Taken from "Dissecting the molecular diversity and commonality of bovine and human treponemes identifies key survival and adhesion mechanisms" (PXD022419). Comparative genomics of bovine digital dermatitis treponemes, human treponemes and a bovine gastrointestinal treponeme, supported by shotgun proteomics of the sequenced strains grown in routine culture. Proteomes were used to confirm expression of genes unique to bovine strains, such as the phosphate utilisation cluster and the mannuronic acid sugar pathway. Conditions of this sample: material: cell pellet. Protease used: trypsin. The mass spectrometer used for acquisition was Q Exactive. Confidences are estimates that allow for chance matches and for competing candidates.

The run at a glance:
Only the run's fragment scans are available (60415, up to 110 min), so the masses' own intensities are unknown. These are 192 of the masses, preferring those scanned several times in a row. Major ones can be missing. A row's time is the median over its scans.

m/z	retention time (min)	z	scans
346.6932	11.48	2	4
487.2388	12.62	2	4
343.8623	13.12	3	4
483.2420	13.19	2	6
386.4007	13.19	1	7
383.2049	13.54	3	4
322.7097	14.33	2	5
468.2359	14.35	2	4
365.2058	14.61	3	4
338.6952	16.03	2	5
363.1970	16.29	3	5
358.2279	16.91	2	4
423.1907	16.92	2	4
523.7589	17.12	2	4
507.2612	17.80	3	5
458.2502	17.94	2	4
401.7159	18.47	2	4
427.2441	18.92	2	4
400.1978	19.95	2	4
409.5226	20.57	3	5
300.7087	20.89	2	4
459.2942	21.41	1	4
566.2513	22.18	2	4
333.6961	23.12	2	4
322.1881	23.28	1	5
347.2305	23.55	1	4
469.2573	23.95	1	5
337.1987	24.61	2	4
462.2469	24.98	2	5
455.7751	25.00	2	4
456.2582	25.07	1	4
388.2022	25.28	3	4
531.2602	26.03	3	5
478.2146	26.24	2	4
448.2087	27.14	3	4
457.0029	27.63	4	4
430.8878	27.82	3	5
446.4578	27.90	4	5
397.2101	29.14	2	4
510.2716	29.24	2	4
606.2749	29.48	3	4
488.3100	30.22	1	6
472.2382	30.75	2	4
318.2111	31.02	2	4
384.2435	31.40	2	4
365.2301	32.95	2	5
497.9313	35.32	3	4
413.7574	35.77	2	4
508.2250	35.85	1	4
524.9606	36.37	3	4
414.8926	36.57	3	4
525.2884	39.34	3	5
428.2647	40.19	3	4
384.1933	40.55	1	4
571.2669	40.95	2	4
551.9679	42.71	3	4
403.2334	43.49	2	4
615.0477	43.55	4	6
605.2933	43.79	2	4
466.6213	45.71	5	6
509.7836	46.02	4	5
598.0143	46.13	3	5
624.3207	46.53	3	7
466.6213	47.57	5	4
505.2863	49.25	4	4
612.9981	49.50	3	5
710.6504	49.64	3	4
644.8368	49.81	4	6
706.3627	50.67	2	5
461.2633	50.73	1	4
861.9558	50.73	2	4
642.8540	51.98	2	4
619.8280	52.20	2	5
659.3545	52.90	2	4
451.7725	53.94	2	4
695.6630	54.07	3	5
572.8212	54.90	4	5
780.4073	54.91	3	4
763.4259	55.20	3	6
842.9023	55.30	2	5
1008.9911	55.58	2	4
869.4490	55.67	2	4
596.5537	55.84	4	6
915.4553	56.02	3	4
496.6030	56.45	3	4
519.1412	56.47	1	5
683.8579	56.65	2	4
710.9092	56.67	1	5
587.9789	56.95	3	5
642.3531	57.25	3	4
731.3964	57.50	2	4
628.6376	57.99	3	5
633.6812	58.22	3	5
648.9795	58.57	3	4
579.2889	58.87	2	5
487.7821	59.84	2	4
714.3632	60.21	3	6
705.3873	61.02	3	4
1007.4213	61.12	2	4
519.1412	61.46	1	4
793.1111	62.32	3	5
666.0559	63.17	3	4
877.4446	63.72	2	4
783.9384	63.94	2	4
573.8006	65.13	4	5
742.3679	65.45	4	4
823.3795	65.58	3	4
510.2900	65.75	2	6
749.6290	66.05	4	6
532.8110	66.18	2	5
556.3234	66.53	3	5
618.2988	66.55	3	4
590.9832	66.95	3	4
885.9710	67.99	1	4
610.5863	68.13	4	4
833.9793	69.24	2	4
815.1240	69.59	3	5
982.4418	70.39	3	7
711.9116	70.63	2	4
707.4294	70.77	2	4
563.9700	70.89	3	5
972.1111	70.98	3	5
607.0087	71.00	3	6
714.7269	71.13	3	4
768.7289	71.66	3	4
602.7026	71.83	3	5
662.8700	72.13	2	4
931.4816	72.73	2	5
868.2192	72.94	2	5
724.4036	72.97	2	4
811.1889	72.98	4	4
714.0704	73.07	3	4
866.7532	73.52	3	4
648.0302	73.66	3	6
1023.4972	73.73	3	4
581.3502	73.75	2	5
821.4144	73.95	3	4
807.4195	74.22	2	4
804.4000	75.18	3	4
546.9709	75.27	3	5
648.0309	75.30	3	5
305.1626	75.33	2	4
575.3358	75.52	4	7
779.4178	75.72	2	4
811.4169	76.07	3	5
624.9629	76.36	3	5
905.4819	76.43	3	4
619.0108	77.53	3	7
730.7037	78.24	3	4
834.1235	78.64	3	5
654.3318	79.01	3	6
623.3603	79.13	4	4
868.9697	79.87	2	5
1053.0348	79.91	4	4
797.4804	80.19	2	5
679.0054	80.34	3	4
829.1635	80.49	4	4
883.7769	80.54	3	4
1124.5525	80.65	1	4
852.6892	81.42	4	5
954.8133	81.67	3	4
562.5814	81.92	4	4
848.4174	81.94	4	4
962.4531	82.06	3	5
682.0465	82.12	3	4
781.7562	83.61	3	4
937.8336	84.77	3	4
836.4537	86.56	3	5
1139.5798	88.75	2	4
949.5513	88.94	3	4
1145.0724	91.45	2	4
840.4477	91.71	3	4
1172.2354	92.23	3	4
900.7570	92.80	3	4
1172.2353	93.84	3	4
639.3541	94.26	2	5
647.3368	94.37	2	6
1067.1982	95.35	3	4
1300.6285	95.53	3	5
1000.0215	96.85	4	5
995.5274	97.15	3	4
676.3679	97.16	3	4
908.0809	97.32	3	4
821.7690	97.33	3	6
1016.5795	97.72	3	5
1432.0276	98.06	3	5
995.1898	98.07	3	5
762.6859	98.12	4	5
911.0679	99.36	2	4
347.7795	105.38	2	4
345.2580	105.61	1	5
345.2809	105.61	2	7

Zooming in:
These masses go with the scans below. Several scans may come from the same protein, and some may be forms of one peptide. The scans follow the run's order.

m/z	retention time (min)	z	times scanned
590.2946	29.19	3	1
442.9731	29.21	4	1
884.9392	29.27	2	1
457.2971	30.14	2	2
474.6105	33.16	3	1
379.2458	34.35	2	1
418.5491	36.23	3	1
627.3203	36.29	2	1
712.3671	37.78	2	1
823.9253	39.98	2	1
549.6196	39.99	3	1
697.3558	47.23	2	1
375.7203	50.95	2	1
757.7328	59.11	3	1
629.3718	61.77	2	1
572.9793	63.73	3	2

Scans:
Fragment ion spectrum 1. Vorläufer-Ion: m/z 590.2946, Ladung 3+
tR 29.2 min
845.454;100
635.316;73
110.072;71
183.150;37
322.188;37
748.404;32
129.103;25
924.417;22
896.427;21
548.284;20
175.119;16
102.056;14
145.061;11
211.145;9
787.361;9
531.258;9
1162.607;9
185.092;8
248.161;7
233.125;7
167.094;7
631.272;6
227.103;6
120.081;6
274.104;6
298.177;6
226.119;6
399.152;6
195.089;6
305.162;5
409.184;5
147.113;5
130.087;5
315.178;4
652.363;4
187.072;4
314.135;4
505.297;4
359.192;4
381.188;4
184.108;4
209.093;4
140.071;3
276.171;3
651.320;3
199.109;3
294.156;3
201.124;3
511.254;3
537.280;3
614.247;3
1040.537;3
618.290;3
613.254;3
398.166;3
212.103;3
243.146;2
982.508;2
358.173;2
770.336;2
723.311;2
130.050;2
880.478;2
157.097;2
Rank 1: SGENKDVGHPISPEFR [99%]
Peaks accounted for: 102.06 (imm E), 110.07 (imm H), 120.08 (imm F), 129.10 (internal VG-CO), 145.06 (b2), 157.10 (internal VG), 167.09 (internal GH-CO), 175.12 (y1), 183.15 (internal PI-CO), 185.09 (internal SP), 187.07 (internal GE), 195.09 (internal GH), 199.11 (internal PE-CO), 201.12 (internal IS), 209.09 (internal PE-H2O), 211.15 (internal PI), 226.12 (y3^2+), 227.10 (internal PE), 243.15 (internal NK), 274.10 (b3), 294.16 (internal VGH), 298.18 (internal PIS), 305.16 (y2-NH3), 314.14 (internal SPE), 322.19 (y2), 358.17 (internal NKD), 409.18 (internal DVGH), 531.26 (y4-NH3), 548.28 (y4), 613.25 (b6-H2O), 614.25 (b6-NH3), 618.29 (y5-NH3), 631.27 (b6), 635.32 (y5), 748.40 (y6), 770.34 (b8-NH3), 787.36 (b8), 845.45 (y7), 896.43 (a9), 924.42 (b9), 982.51 (y8)

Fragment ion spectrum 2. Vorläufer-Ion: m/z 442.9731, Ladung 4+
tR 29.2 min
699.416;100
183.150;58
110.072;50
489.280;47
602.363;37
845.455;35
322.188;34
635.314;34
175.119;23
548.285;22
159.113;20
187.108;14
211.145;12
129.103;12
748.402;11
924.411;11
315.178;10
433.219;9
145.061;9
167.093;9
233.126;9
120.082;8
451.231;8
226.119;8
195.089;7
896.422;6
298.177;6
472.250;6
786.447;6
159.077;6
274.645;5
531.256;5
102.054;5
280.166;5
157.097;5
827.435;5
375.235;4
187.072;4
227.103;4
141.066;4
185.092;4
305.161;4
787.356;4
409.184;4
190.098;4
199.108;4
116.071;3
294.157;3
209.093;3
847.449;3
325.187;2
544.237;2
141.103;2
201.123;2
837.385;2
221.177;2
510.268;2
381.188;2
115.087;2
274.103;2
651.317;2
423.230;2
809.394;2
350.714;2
Same neutral mass as scan 1, in a different charge state and at about the same time. Recurring here: that scan's b9, y1, y2, y3^2+, y4, y5, y6 and y7.
Rank 1: SGENKDVGHPISPEFR [99%]
Peaks accounted for: 102.05 (imm E), 110.07 (imm H), 120.08 (imm F), 145.06 (b2), 175.12 (y1), 226.12 (y3^2+), 274.10 (b3), 274.65 (y4^2+), 280.17 (internal PIS-H2O), 294.16 (internal VGH), 298.18 (internal PIS), 305.16 (y2-NH3), 322.19 (y2), 409.18 (internal DVGH), 423.23 (y7^2+), 433.22 (y3-H2O), 451.23 (y3), 531.26 (y4-NH3), 548.29 (y4), 635.31 (y5), 651.32 (b13-NH3^2+), 748.40 (y6), 787.36 (b8), 827.44 (y7-H2O), 845.46 (y7), 896.42 (a9), 924.41 (b9)
Apparently also in the isolation window: VSPLNTVR/2 at m/z 443.26, with 187.11 (b2), 375.24 (y3), 489.28 (y4), 602.36 (y5), 699.42 (y6), 786.45 (y7)

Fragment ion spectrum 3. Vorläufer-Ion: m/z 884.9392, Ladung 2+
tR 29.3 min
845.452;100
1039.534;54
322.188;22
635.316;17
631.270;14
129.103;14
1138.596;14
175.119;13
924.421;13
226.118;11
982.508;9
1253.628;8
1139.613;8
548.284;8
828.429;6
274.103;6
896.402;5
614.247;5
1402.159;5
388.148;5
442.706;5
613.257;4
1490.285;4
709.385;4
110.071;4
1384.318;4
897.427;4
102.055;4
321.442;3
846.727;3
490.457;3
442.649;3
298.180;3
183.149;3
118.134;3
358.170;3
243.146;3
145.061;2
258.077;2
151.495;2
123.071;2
Same neutral mass as scan 2, at another charge and at about the same time. The peaks in common include that scan's b2, b3, b9, y1, y2, y4, y5 and y7.
Rank 1: SGENKDVGHPISPEFR [99%]
Peaks accounted for: 102.06 (imm E), 110.07 (imm H), 145.06 (b2), 175.12 (y1), 243.15 (internal NK), 274.10 (b3), 322.19 (y2), 358.17 (internal NKD), 388.15 (b4), 548.28 (y4), 613.26 (b6-H2O), 614.25 (b6-NH3), 631.27 (b6), 635.32 (y5), 828.43 (y7-NH3), 845.45 (y7), 924.42 (b9), 982.51 (y8), 1039.53 (y9), 1138.60 (y10), 1253.63 (y11)

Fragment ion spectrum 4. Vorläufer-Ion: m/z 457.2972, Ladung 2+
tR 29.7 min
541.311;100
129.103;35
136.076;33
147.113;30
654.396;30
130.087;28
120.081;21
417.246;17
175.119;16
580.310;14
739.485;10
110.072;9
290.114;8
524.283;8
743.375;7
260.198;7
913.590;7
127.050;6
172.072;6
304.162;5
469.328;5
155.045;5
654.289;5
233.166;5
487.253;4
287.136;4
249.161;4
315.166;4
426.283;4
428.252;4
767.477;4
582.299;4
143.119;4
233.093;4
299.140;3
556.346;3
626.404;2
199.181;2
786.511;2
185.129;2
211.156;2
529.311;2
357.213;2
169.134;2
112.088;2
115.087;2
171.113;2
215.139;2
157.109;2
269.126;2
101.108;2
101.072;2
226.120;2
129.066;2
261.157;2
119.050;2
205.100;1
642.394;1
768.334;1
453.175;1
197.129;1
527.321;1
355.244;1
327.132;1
Rank 1: RVVADIIK [95%]
Peaks accounted for: 101.11 (imm K), 112.09 (imm R-NH3), 129.10 (y1-H2O), 130.09 (y1-NH3), 143.12 (internal VA-CO), 147.11 (y1), 171.11 (internal VA), 260.20 (y2), 355.24 (b3), 426.28 (b4), 524.28 (b5-NH3), 541.31 (b5), 626.40 (a6), 654.40 (b6), 739.49 (a7), 767.48 (b7), 913.59 (parent)

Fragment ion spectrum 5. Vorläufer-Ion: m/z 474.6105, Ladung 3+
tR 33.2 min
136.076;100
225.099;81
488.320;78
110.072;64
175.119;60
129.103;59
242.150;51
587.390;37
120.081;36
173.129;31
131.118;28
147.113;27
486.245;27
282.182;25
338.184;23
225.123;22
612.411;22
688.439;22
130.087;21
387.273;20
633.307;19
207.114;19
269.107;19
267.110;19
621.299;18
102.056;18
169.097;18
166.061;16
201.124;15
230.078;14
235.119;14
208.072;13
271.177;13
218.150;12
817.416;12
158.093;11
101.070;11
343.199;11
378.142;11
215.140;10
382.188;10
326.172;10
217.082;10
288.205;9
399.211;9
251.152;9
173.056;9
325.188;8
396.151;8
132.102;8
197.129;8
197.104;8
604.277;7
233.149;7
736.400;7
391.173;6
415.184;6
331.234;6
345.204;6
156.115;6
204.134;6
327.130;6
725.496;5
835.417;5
Rank 1: KPHEEITVTVLR [99%]
Peaks accounted for: 102.06 (imm E), 110.07 (imm H), 158.09 (y1-NH3), 175.12 (y1), 271.18 (y2-NH3), 288.21 (y2), 345.20 (b3-H2O), 378.14 (internal HEE-H2O), 387.27 (y3), 396.15 (internal HEE), 488.32 (y4), 587.39 (y5), 604.28 (b5-NH3), 621.30 (b5), 688.44 (y6), 817.42 (b7-H2O)

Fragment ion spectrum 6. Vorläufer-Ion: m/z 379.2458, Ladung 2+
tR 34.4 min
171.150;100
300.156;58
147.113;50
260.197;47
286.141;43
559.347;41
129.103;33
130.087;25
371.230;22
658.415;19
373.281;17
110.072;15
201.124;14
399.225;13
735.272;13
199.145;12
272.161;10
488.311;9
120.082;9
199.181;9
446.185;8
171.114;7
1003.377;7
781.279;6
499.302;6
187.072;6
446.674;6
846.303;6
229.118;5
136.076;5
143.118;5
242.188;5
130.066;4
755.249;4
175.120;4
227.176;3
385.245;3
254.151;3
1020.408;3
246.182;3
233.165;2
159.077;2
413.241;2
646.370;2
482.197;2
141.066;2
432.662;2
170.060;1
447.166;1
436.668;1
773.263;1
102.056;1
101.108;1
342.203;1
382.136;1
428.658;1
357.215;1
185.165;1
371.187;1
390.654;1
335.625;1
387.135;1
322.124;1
Against scan 4, the neutral mass is about 156.10 Da lighter. Shared peaks include scan 4's y1 and y2. Shifted by that mass: scan 4's b3 to 199.15 (b2 here).
Rank 1: VVADIIK [95%]
Peaks accounted for: 101.11 (imm K), 129.10 (y1-H2O), 130.09 (y1-NH3), 143.12 (internal VA-CO), 147.11 (y1), 159.08 (internal AD-CO), 171.11 (internal VA), 171.15 (a2), 187.07 (internal AD), 199.15 (b2), 199.18 (internal II-CO), 201.12 (internal DI-CO), 227.18 (internal II), 229.12 (internal DI), 242.19 (a3), 260.20 (y2), 286.14 (internal VAD), 300.16 (internal ADI), 342.20 (internal DII), 373.28 (y3), 399.23 (internal VADI), 413.24 (internal ADII), 488.31 (y4), 559.35 (y5), 658.42 (y6)

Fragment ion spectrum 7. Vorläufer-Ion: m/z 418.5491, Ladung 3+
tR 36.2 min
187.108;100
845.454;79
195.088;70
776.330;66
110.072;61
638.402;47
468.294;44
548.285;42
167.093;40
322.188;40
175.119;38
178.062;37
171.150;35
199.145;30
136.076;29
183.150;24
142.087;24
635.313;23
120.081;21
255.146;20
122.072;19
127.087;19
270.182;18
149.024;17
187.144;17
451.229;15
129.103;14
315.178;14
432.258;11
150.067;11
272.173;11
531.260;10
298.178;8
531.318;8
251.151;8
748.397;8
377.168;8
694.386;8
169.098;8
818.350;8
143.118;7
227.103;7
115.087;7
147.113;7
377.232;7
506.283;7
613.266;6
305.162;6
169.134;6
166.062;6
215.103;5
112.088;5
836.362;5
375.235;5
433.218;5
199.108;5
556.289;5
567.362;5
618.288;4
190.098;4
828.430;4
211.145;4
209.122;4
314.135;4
Compared with scan 1, the neutral mass is about 515.24 Da lighter. Shared peaks include that scan's y1, y2, y4, y5, y6 and y7.
Rank 1: DVGHPISPEFR [99%]
Peaks accounted for: 110.07 (imm H), 112.09 (imm R-NH3), 120.08 (imm F), 175.12 (y1), 187.11 (a2), 215.10 (b2), 298.18 (internal PIS), 305.16 (y2-NH3), 314.14 (internal SPE), 322.19 (y2), 433.22 (y3-H2O), 451.23 (y3), 531.26 (y4-NH3), 548.29 (y4), 618.29 (y5-NH3), 635.31 (y5), 748.40 (y6), 828.43 (y7-NH3), 845.45 (y7)
Apparently also in the isolation window: VVAVPVPR/2 at m/z 418.77, with 199.15 (b2), 270.18 (b3), 272.17 (y2), 468.29 (y4), 567.36 (y5), 638.40 (y6)

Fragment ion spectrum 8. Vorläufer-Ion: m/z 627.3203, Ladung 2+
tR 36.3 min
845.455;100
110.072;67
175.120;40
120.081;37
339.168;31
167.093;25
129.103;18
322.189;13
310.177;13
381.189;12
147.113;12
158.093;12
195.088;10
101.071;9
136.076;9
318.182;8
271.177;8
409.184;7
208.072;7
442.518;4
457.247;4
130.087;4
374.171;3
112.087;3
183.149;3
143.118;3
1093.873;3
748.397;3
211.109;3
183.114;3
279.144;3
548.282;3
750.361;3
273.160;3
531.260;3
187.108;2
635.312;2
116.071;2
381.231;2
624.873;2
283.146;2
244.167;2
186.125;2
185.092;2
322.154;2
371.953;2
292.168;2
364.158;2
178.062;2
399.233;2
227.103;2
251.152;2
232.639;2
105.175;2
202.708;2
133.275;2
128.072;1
The same neutral mass as scan 7, in a different charge state and at about the same time. Recurring here: scan 7's y1, y2, y4, y5, y6 and y7.
Rank 1: DVGHPISPEFR [98%]
Peaks accounted for: 110.07 (imm H), 112.09 (imm R-NH3), 120.08 (imm F), 158.09 (y1-NH3), 167.09 (internal GH-CO), 175.12 (y1), 185.09 (internal SP), 187.11 (a2), 195.09 (internal GH), 227.10 (internal PE), 322.19 (y2), 374.17 (internal PEF), 381.19 (a4), 409.18 (b4), 531.26 (y4-NH3), 548.28 (y4), 635.31 (y5), 748.40 (y6), 845.46 (y7)

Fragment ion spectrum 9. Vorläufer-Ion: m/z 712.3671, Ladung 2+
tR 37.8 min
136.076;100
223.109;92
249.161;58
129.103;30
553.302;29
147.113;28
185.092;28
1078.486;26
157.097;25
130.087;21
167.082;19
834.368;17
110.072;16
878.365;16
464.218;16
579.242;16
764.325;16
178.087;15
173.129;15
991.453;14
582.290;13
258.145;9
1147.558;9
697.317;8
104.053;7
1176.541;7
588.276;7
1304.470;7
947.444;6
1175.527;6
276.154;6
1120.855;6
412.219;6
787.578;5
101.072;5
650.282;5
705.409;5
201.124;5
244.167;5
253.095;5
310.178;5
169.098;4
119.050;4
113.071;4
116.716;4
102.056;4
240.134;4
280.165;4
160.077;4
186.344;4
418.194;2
Rank 1: IYISLHDGSQYK [99%]
Peaks accounted for: 101.07 (imm Q), 110.07 (imm H), 129.10 (y1-H2O), 130.09 (y1-NH3), 136.08 (imm Y), 147.11 (y1), 249.16 (a2), 310.18 (y2), 582.29 (y5), 697.32 (y6), 834.37 (y7), 947.44 (y8), 1147.56 (y10)
Apparently also in the isolation window: SYPSLNNADGMEK/2 at m/z 713.32, with 276.15 (y2), 464.22 (y4), 579.24 (y5), 650.28 (y6), 764.33 (y7), 878.37 (y8), 991.45 (y9), 1078.49 (y10)

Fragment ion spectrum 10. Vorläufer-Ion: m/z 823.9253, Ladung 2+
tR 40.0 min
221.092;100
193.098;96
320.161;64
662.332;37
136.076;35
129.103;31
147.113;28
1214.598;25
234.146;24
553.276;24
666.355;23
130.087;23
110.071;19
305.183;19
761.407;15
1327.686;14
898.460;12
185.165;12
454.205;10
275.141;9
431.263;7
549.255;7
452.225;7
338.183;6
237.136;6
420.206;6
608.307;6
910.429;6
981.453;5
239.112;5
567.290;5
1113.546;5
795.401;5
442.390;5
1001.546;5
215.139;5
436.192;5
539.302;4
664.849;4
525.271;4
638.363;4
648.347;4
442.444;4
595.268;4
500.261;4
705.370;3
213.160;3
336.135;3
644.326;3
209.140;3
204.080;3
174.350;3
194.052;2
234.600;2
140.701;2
Rank 1: GYVLTNTHVIEDASK [99%]
Peaks accounted for: 110.07 (imm H), 129.10 (y1-H2O), 130.09 (y1-NH3), 136.08 (imm Y), 147.11 (y1), 185.17 (internal VL-CO), 193.10 (a2), 209.14 (internal HV-CO), 213.16 (internal VL), 215.14 (internal LT), 221.09 (b2), 234.15 (y2), 237.14 (internal HV), 239.11 (internal TH), 305.18 (y3), 320.16 (b3), 338.18 (internal THV), 420.21 (y4), 452.23 (internal NTHV), 454.21 (internal TNTH), 500.26 (y9^2+), 549.26 (y5), 644.33 (y6-H2O), 648.35 (b6), 662.33 (y6), 705.37 (y13-NH3^2+), 761.41 (y7), 795.40 (y14^2+), 898.46 (y8), 1113.55 (y10), 1214.60 (y11), 1327.69 (y12)

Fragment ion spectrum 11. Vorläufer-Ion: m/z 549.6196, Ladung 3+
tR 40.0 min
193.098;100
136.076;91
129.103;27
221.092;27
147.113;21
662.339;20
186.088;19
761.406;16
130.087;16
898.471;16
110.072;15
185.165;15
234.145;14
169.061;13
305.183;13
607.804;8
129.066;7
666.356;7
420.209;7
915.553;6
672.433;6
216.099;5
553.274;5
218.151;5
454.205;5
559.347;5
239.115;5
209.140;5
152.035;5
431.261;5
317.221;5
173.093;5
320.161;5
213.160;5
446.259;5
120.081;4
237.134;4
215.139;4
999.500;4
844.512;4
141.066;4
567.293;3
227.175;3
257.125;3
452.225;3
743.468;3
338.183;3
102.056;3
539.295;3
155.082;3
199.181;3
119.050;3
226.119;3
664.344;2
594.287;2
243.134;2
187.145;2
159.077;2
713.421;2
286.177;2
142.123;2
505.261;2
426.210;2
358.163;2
Same neutral mass as scan 10, in a different charge state and at about the same time. Recurring here: that scan's b3, y1, y2, y3, y4, y6, y7 and y8.
Rank 1: GYVLTNTHVIEDASK [99%]
Peaks accounted for: 102.06 (imm E), 110.07 (imm H), 129.10 (y1-H2O), 130.09 (y1-NH3), 136.08 (imm Y), 141.07 (internal AS-H2O), 147.11 (y1), 159.08 (internal AS), 185.17 (internal VL-CO), 187.15 (internal LT-CO), 193.10 (a2), 209.14 (internal HV-CO), 213.16 (internal VL), 215.14 (internal LT), 216.10 (internal TN), 221.09 (b2), 234.15 (y2), 237.13 (internal HV), 239.12 (internal TH), 243.13 (internal IE), 305.18 (y3), 320.16 (b3), 338.18 (internal THV), 358.16 (internal IED), 420.21 (y4), 452.23 (internal NTHV), 454.21 (internal TNTH), 607.80 (y11^2+), 662.34 (y6), 664.34 (y12^2+), 761.41 (y7), 898.47 (y8)

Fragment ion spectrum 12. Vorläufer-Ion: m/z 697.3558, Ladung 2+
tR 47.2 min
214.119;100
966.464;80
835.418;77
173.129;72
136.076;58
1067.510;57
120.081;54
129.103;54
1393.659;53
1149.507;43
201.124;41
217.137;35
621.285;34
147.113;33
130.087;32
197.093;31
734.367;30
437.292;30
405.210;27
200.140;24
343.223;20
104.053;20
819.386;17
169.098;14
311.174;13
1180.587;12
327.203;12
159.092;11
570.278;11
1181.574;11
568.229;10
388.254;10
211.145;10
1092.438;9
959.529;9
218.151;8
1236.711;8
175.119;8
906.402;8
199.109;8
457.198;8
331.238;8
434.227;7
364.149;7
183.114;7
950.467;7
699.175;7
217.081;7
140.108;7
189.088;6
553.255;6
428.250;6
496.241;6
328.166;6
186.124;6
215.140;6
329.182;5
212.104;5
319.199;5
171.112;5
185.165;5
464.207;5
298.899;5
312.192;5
Rank 1: VNLTMTLSERTE [99%]
Peaks accounted for: 104.05 (imm M), 186.12 (a2), 197.09 (b2-NH3), 214.12 (b2), 311.17 (internal NLT-H2O), 327.20 (b3), 329.18 (internal NLT), 405.21 (y3), 428.25 (b4), 621.29 (y5), 734.37 (y6), 835.42 (y7), 966.46 (y8), 1067.51 (y9), 1180.59 (y10)

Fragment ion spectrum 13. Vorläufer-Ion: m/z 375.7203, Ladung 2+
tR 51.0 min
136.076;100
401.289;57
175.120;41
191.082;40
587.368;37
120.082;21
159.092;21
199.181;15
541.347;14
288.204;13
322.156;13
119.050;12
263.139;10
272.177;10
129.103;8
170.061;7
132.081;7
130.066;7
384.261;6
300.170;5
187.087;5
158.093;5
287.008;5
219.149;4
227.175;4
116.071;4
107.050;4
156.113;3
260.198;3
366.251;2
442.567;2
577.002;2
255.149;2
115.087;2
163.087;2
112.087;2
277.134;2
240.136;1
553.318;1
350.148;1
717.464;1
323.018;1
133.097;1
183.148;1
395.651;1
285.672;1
Rank 1: no confident match

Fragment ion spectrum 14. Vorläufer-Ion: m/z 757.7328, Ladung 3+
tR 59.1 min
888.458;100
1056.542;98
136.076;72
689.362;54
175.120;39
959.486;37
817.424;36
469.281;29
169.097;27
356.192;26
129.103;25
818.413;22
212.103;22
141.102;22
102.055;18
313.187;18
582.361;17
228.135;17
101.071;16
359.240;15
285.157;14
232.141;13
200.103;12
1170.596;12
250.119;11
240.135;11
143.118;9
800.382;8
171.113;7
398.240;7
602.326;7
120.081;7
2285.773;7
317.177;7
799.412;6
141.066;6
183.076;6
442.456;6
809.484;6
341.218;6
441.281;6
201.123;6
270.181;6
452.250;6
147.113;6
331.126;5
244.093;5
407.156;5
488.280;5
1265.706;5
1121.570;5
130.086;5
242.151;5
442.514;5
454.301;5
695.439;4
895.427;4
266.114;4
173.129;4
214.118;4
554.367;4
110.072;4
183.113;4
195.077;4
Rank 1: IGVQAIINYENPAAQSNEALR [99%]
Peaks accounted for: 101.07 (imm Q), 102.06 (imm E), 136.08 (imm Y), 141.10 (internal PA-CO), 143.12 (a2), 169.10 (internal PA), 171.11 (b2), 175.12 (y1), 200.10 (internal QA), 212.10 (internal NP), 228.14 (internal VQ), 240.14 (internal PAA), 244.09 (internal EN), 270.18 (b3), 285.16 (internal GVQ), 313.19 (internal QAI), 331.13 (internal SNE), 341.22 (internal IIN), 356.19 (internal GVQA), 359.24 (y3), 398.24 (b4), 407.16 (internal NYE), 441.28 (a5), 452.25 (b5-NH3), 469.28 (b5), 488.28 (y4), 554.37 (a6), 582.36 (b6), 602.33 (y5), 689.36 (y6), 695.44 (b7), 799.41 (y7-H2O), 800.38 (y7-NH3), 809.48 (b8), 817.42 (y7), 888.46 (y8), 959.49 (y9), 1056.54 (y10), 1170.60 (y11)

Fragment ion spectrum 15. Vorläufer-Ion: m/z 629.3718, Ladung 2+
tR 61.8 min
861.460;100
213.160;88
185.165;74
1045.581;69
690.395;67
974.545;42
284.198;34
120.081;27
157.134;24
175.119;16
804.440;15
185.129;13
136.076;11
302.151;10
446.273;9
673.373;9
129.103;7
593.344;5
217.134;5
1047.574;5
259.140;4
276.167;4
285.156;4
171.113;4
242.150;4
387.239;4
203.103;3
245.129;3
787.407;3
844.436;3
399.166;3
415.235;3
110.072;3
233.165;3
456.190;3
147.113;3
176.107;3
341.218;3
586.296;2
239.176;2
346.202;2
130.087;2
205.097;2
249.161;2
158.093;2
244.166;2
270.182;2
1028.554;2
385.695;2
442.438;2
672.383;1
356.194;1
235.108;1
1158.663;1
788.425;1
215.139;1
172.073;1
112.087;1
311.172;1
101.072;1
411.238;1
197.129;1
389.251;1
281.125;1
Rank 1: VLAIGNPFGLTR [99%]
Peaks accounted for: 112.09 (imm R-NH3), 120.08 (imm F), 157.13 (internal LA-CO), 158.09 (y1-NH3), 171.11 (internal IG), 172.07 (internal GN), 175.12 (y1), 185.13 (internal LA), 185.17 (a2), 197.13 (internal LT-H2O), 205.10 (internal FG), 213.16 (b2), 215.14 (internal LT), 217.13 (internal PF-CO), 242.15 (internal AIG), 245.13 (internal PF), 259.14 (y2-NH3), 276.17 (y2), 284.20 (b3), 285.16 (internal IGN), 302.15 (internal PFG), 356.19 (internal AIGN), 389.25 (y3), 415.24 (internal PFGL), 446.27 (y4), 593.34 (y5), 672.38 (y6-H2O), 673.37 (y6-NH3), 690.40 (y6), 787.41 (y7-NH3), 804.44 (y7), 844.44 (y8-NH3), 861.46 (y8), 974.55 (y9), 1028.55 (y10-NH3), 1045.58 (y10), 1158.66 (y11)

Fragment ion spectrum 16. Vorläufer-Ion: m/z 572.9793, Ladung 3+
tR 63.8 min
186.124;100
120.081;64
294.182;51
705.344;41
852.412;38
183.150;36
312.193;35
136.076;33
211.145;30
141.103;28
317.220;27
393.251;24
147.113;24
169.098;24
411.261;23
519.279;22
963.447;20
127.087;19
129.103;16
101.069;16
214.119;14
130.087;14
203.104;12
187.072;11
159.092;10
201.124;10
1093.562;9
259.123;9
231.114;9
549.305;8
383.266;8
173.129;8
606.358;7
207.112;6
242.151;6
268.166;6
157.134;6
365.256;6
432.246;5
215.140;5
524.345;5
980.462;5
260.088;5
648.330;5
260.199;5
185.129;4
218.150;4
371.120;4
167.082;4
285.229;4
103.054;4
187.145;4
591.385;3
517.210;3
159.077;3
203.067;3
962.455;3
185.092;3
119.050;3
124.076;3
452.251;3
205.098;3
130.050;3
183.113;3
Rank 1: NVPLTVIQFGESDGLK [99%]
Peaks accounted for: 120.08 (imm F), 129.10 (y1-H2O), 130.09 (y1-NH3), 147.11 (y1), 159.08 (internal GE-CO), 173.13 (internal TV-CO), 183.11 (internal TV-H2O), 183.15 (internal PL-CO), 186.12 (a2), 187.07 (internal GE), 187.15 (internal LT-CO), 201.12 (internal TV), 203.07 (internal SD), 205.10 (internal FG), 211.15 (internal PL), 214.12 (b2), 215.14 (internal LT), 242.15 (internal IQ), 260.09 (internal SDG), 260.20 (y2), 294.18 (internal PLT-H2O), 312.19 (internal PLT), 317.22 (y3), 411.26 (internal VPLT), 432.25 (y4), 519.28 (y5), 524.35 (internal PLTVI), 606.36 (b6-H2O), 648.33 (y6), 705.34 (y7), 852.41 (y8), 962.46 (y9-H2O), 963.45 (y9-NH3), 980.46 (y9), 1093.56 (y10)

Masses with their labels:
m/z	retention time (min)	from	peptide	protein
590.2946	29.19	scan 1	SGENKDVGHPISPEFR	spoVG
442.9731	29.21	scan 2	SGENKDVGHPISPEFR	spoVG
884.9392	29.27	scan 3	SGENKDVGHPISPEFR	spoVG
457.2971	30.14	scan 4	RVVADIIK	Trypsin (A0A0B7GW20)
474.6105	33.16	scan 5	KPHEEITVTVLR	Trypsin (A0A0B7GW20)
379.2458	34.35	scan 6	VVADIIK	Trypsin (A0A0B7GW20)
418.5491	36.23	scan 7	DVGHPISPEFR	spoVG
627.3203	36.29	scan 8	DVGHPISPEFR	spoVG
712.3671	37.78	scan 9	IYISLHDGSQYK	Trypsin (A0A0B7GW20)
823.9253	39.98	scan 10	GYVLTNTHVIEDASK	Trypsin (A0A0B7GW20)
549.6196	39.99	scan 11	GYVLTNTHVIEDASK	Trypsin (A0A0B7GW20)
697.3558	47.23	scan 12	VNLTMTLSERTE	Trypsin (A0A0B7GW20)
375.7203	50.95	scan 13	unassigned	-
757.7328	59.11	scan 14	IGVQAIINYENPAAQSNEALR	Uncharacterized protein (A0A0B7GVG6)
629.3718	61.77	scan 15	VLAIGNPFGLTR	Trypsin (A0A0B7GW20)
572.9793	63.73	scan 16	NVPLTVIQFGESDGLK	Trypsin (A0A0B7GW20)

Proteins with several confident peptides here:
- Scans 1, 2, 3, 7 and 8: 2 peptides of Putative septation protein SpoVG (spoVG, A0A0B7GSD7, Treponema phagedenis). These scans cover residues 54-69 of its 91 residues.
- Scans 4, 5, 6, 9, 10, 11, 12, 15 and 16: 8 peptides of Trypsin (FUT82_10710, A0A0B7GW20, Treponema phagedenis). These scans cover residues 122-148, 170-185, 190-201, 277-284, 379-390 and 395-406 of its 406 residues.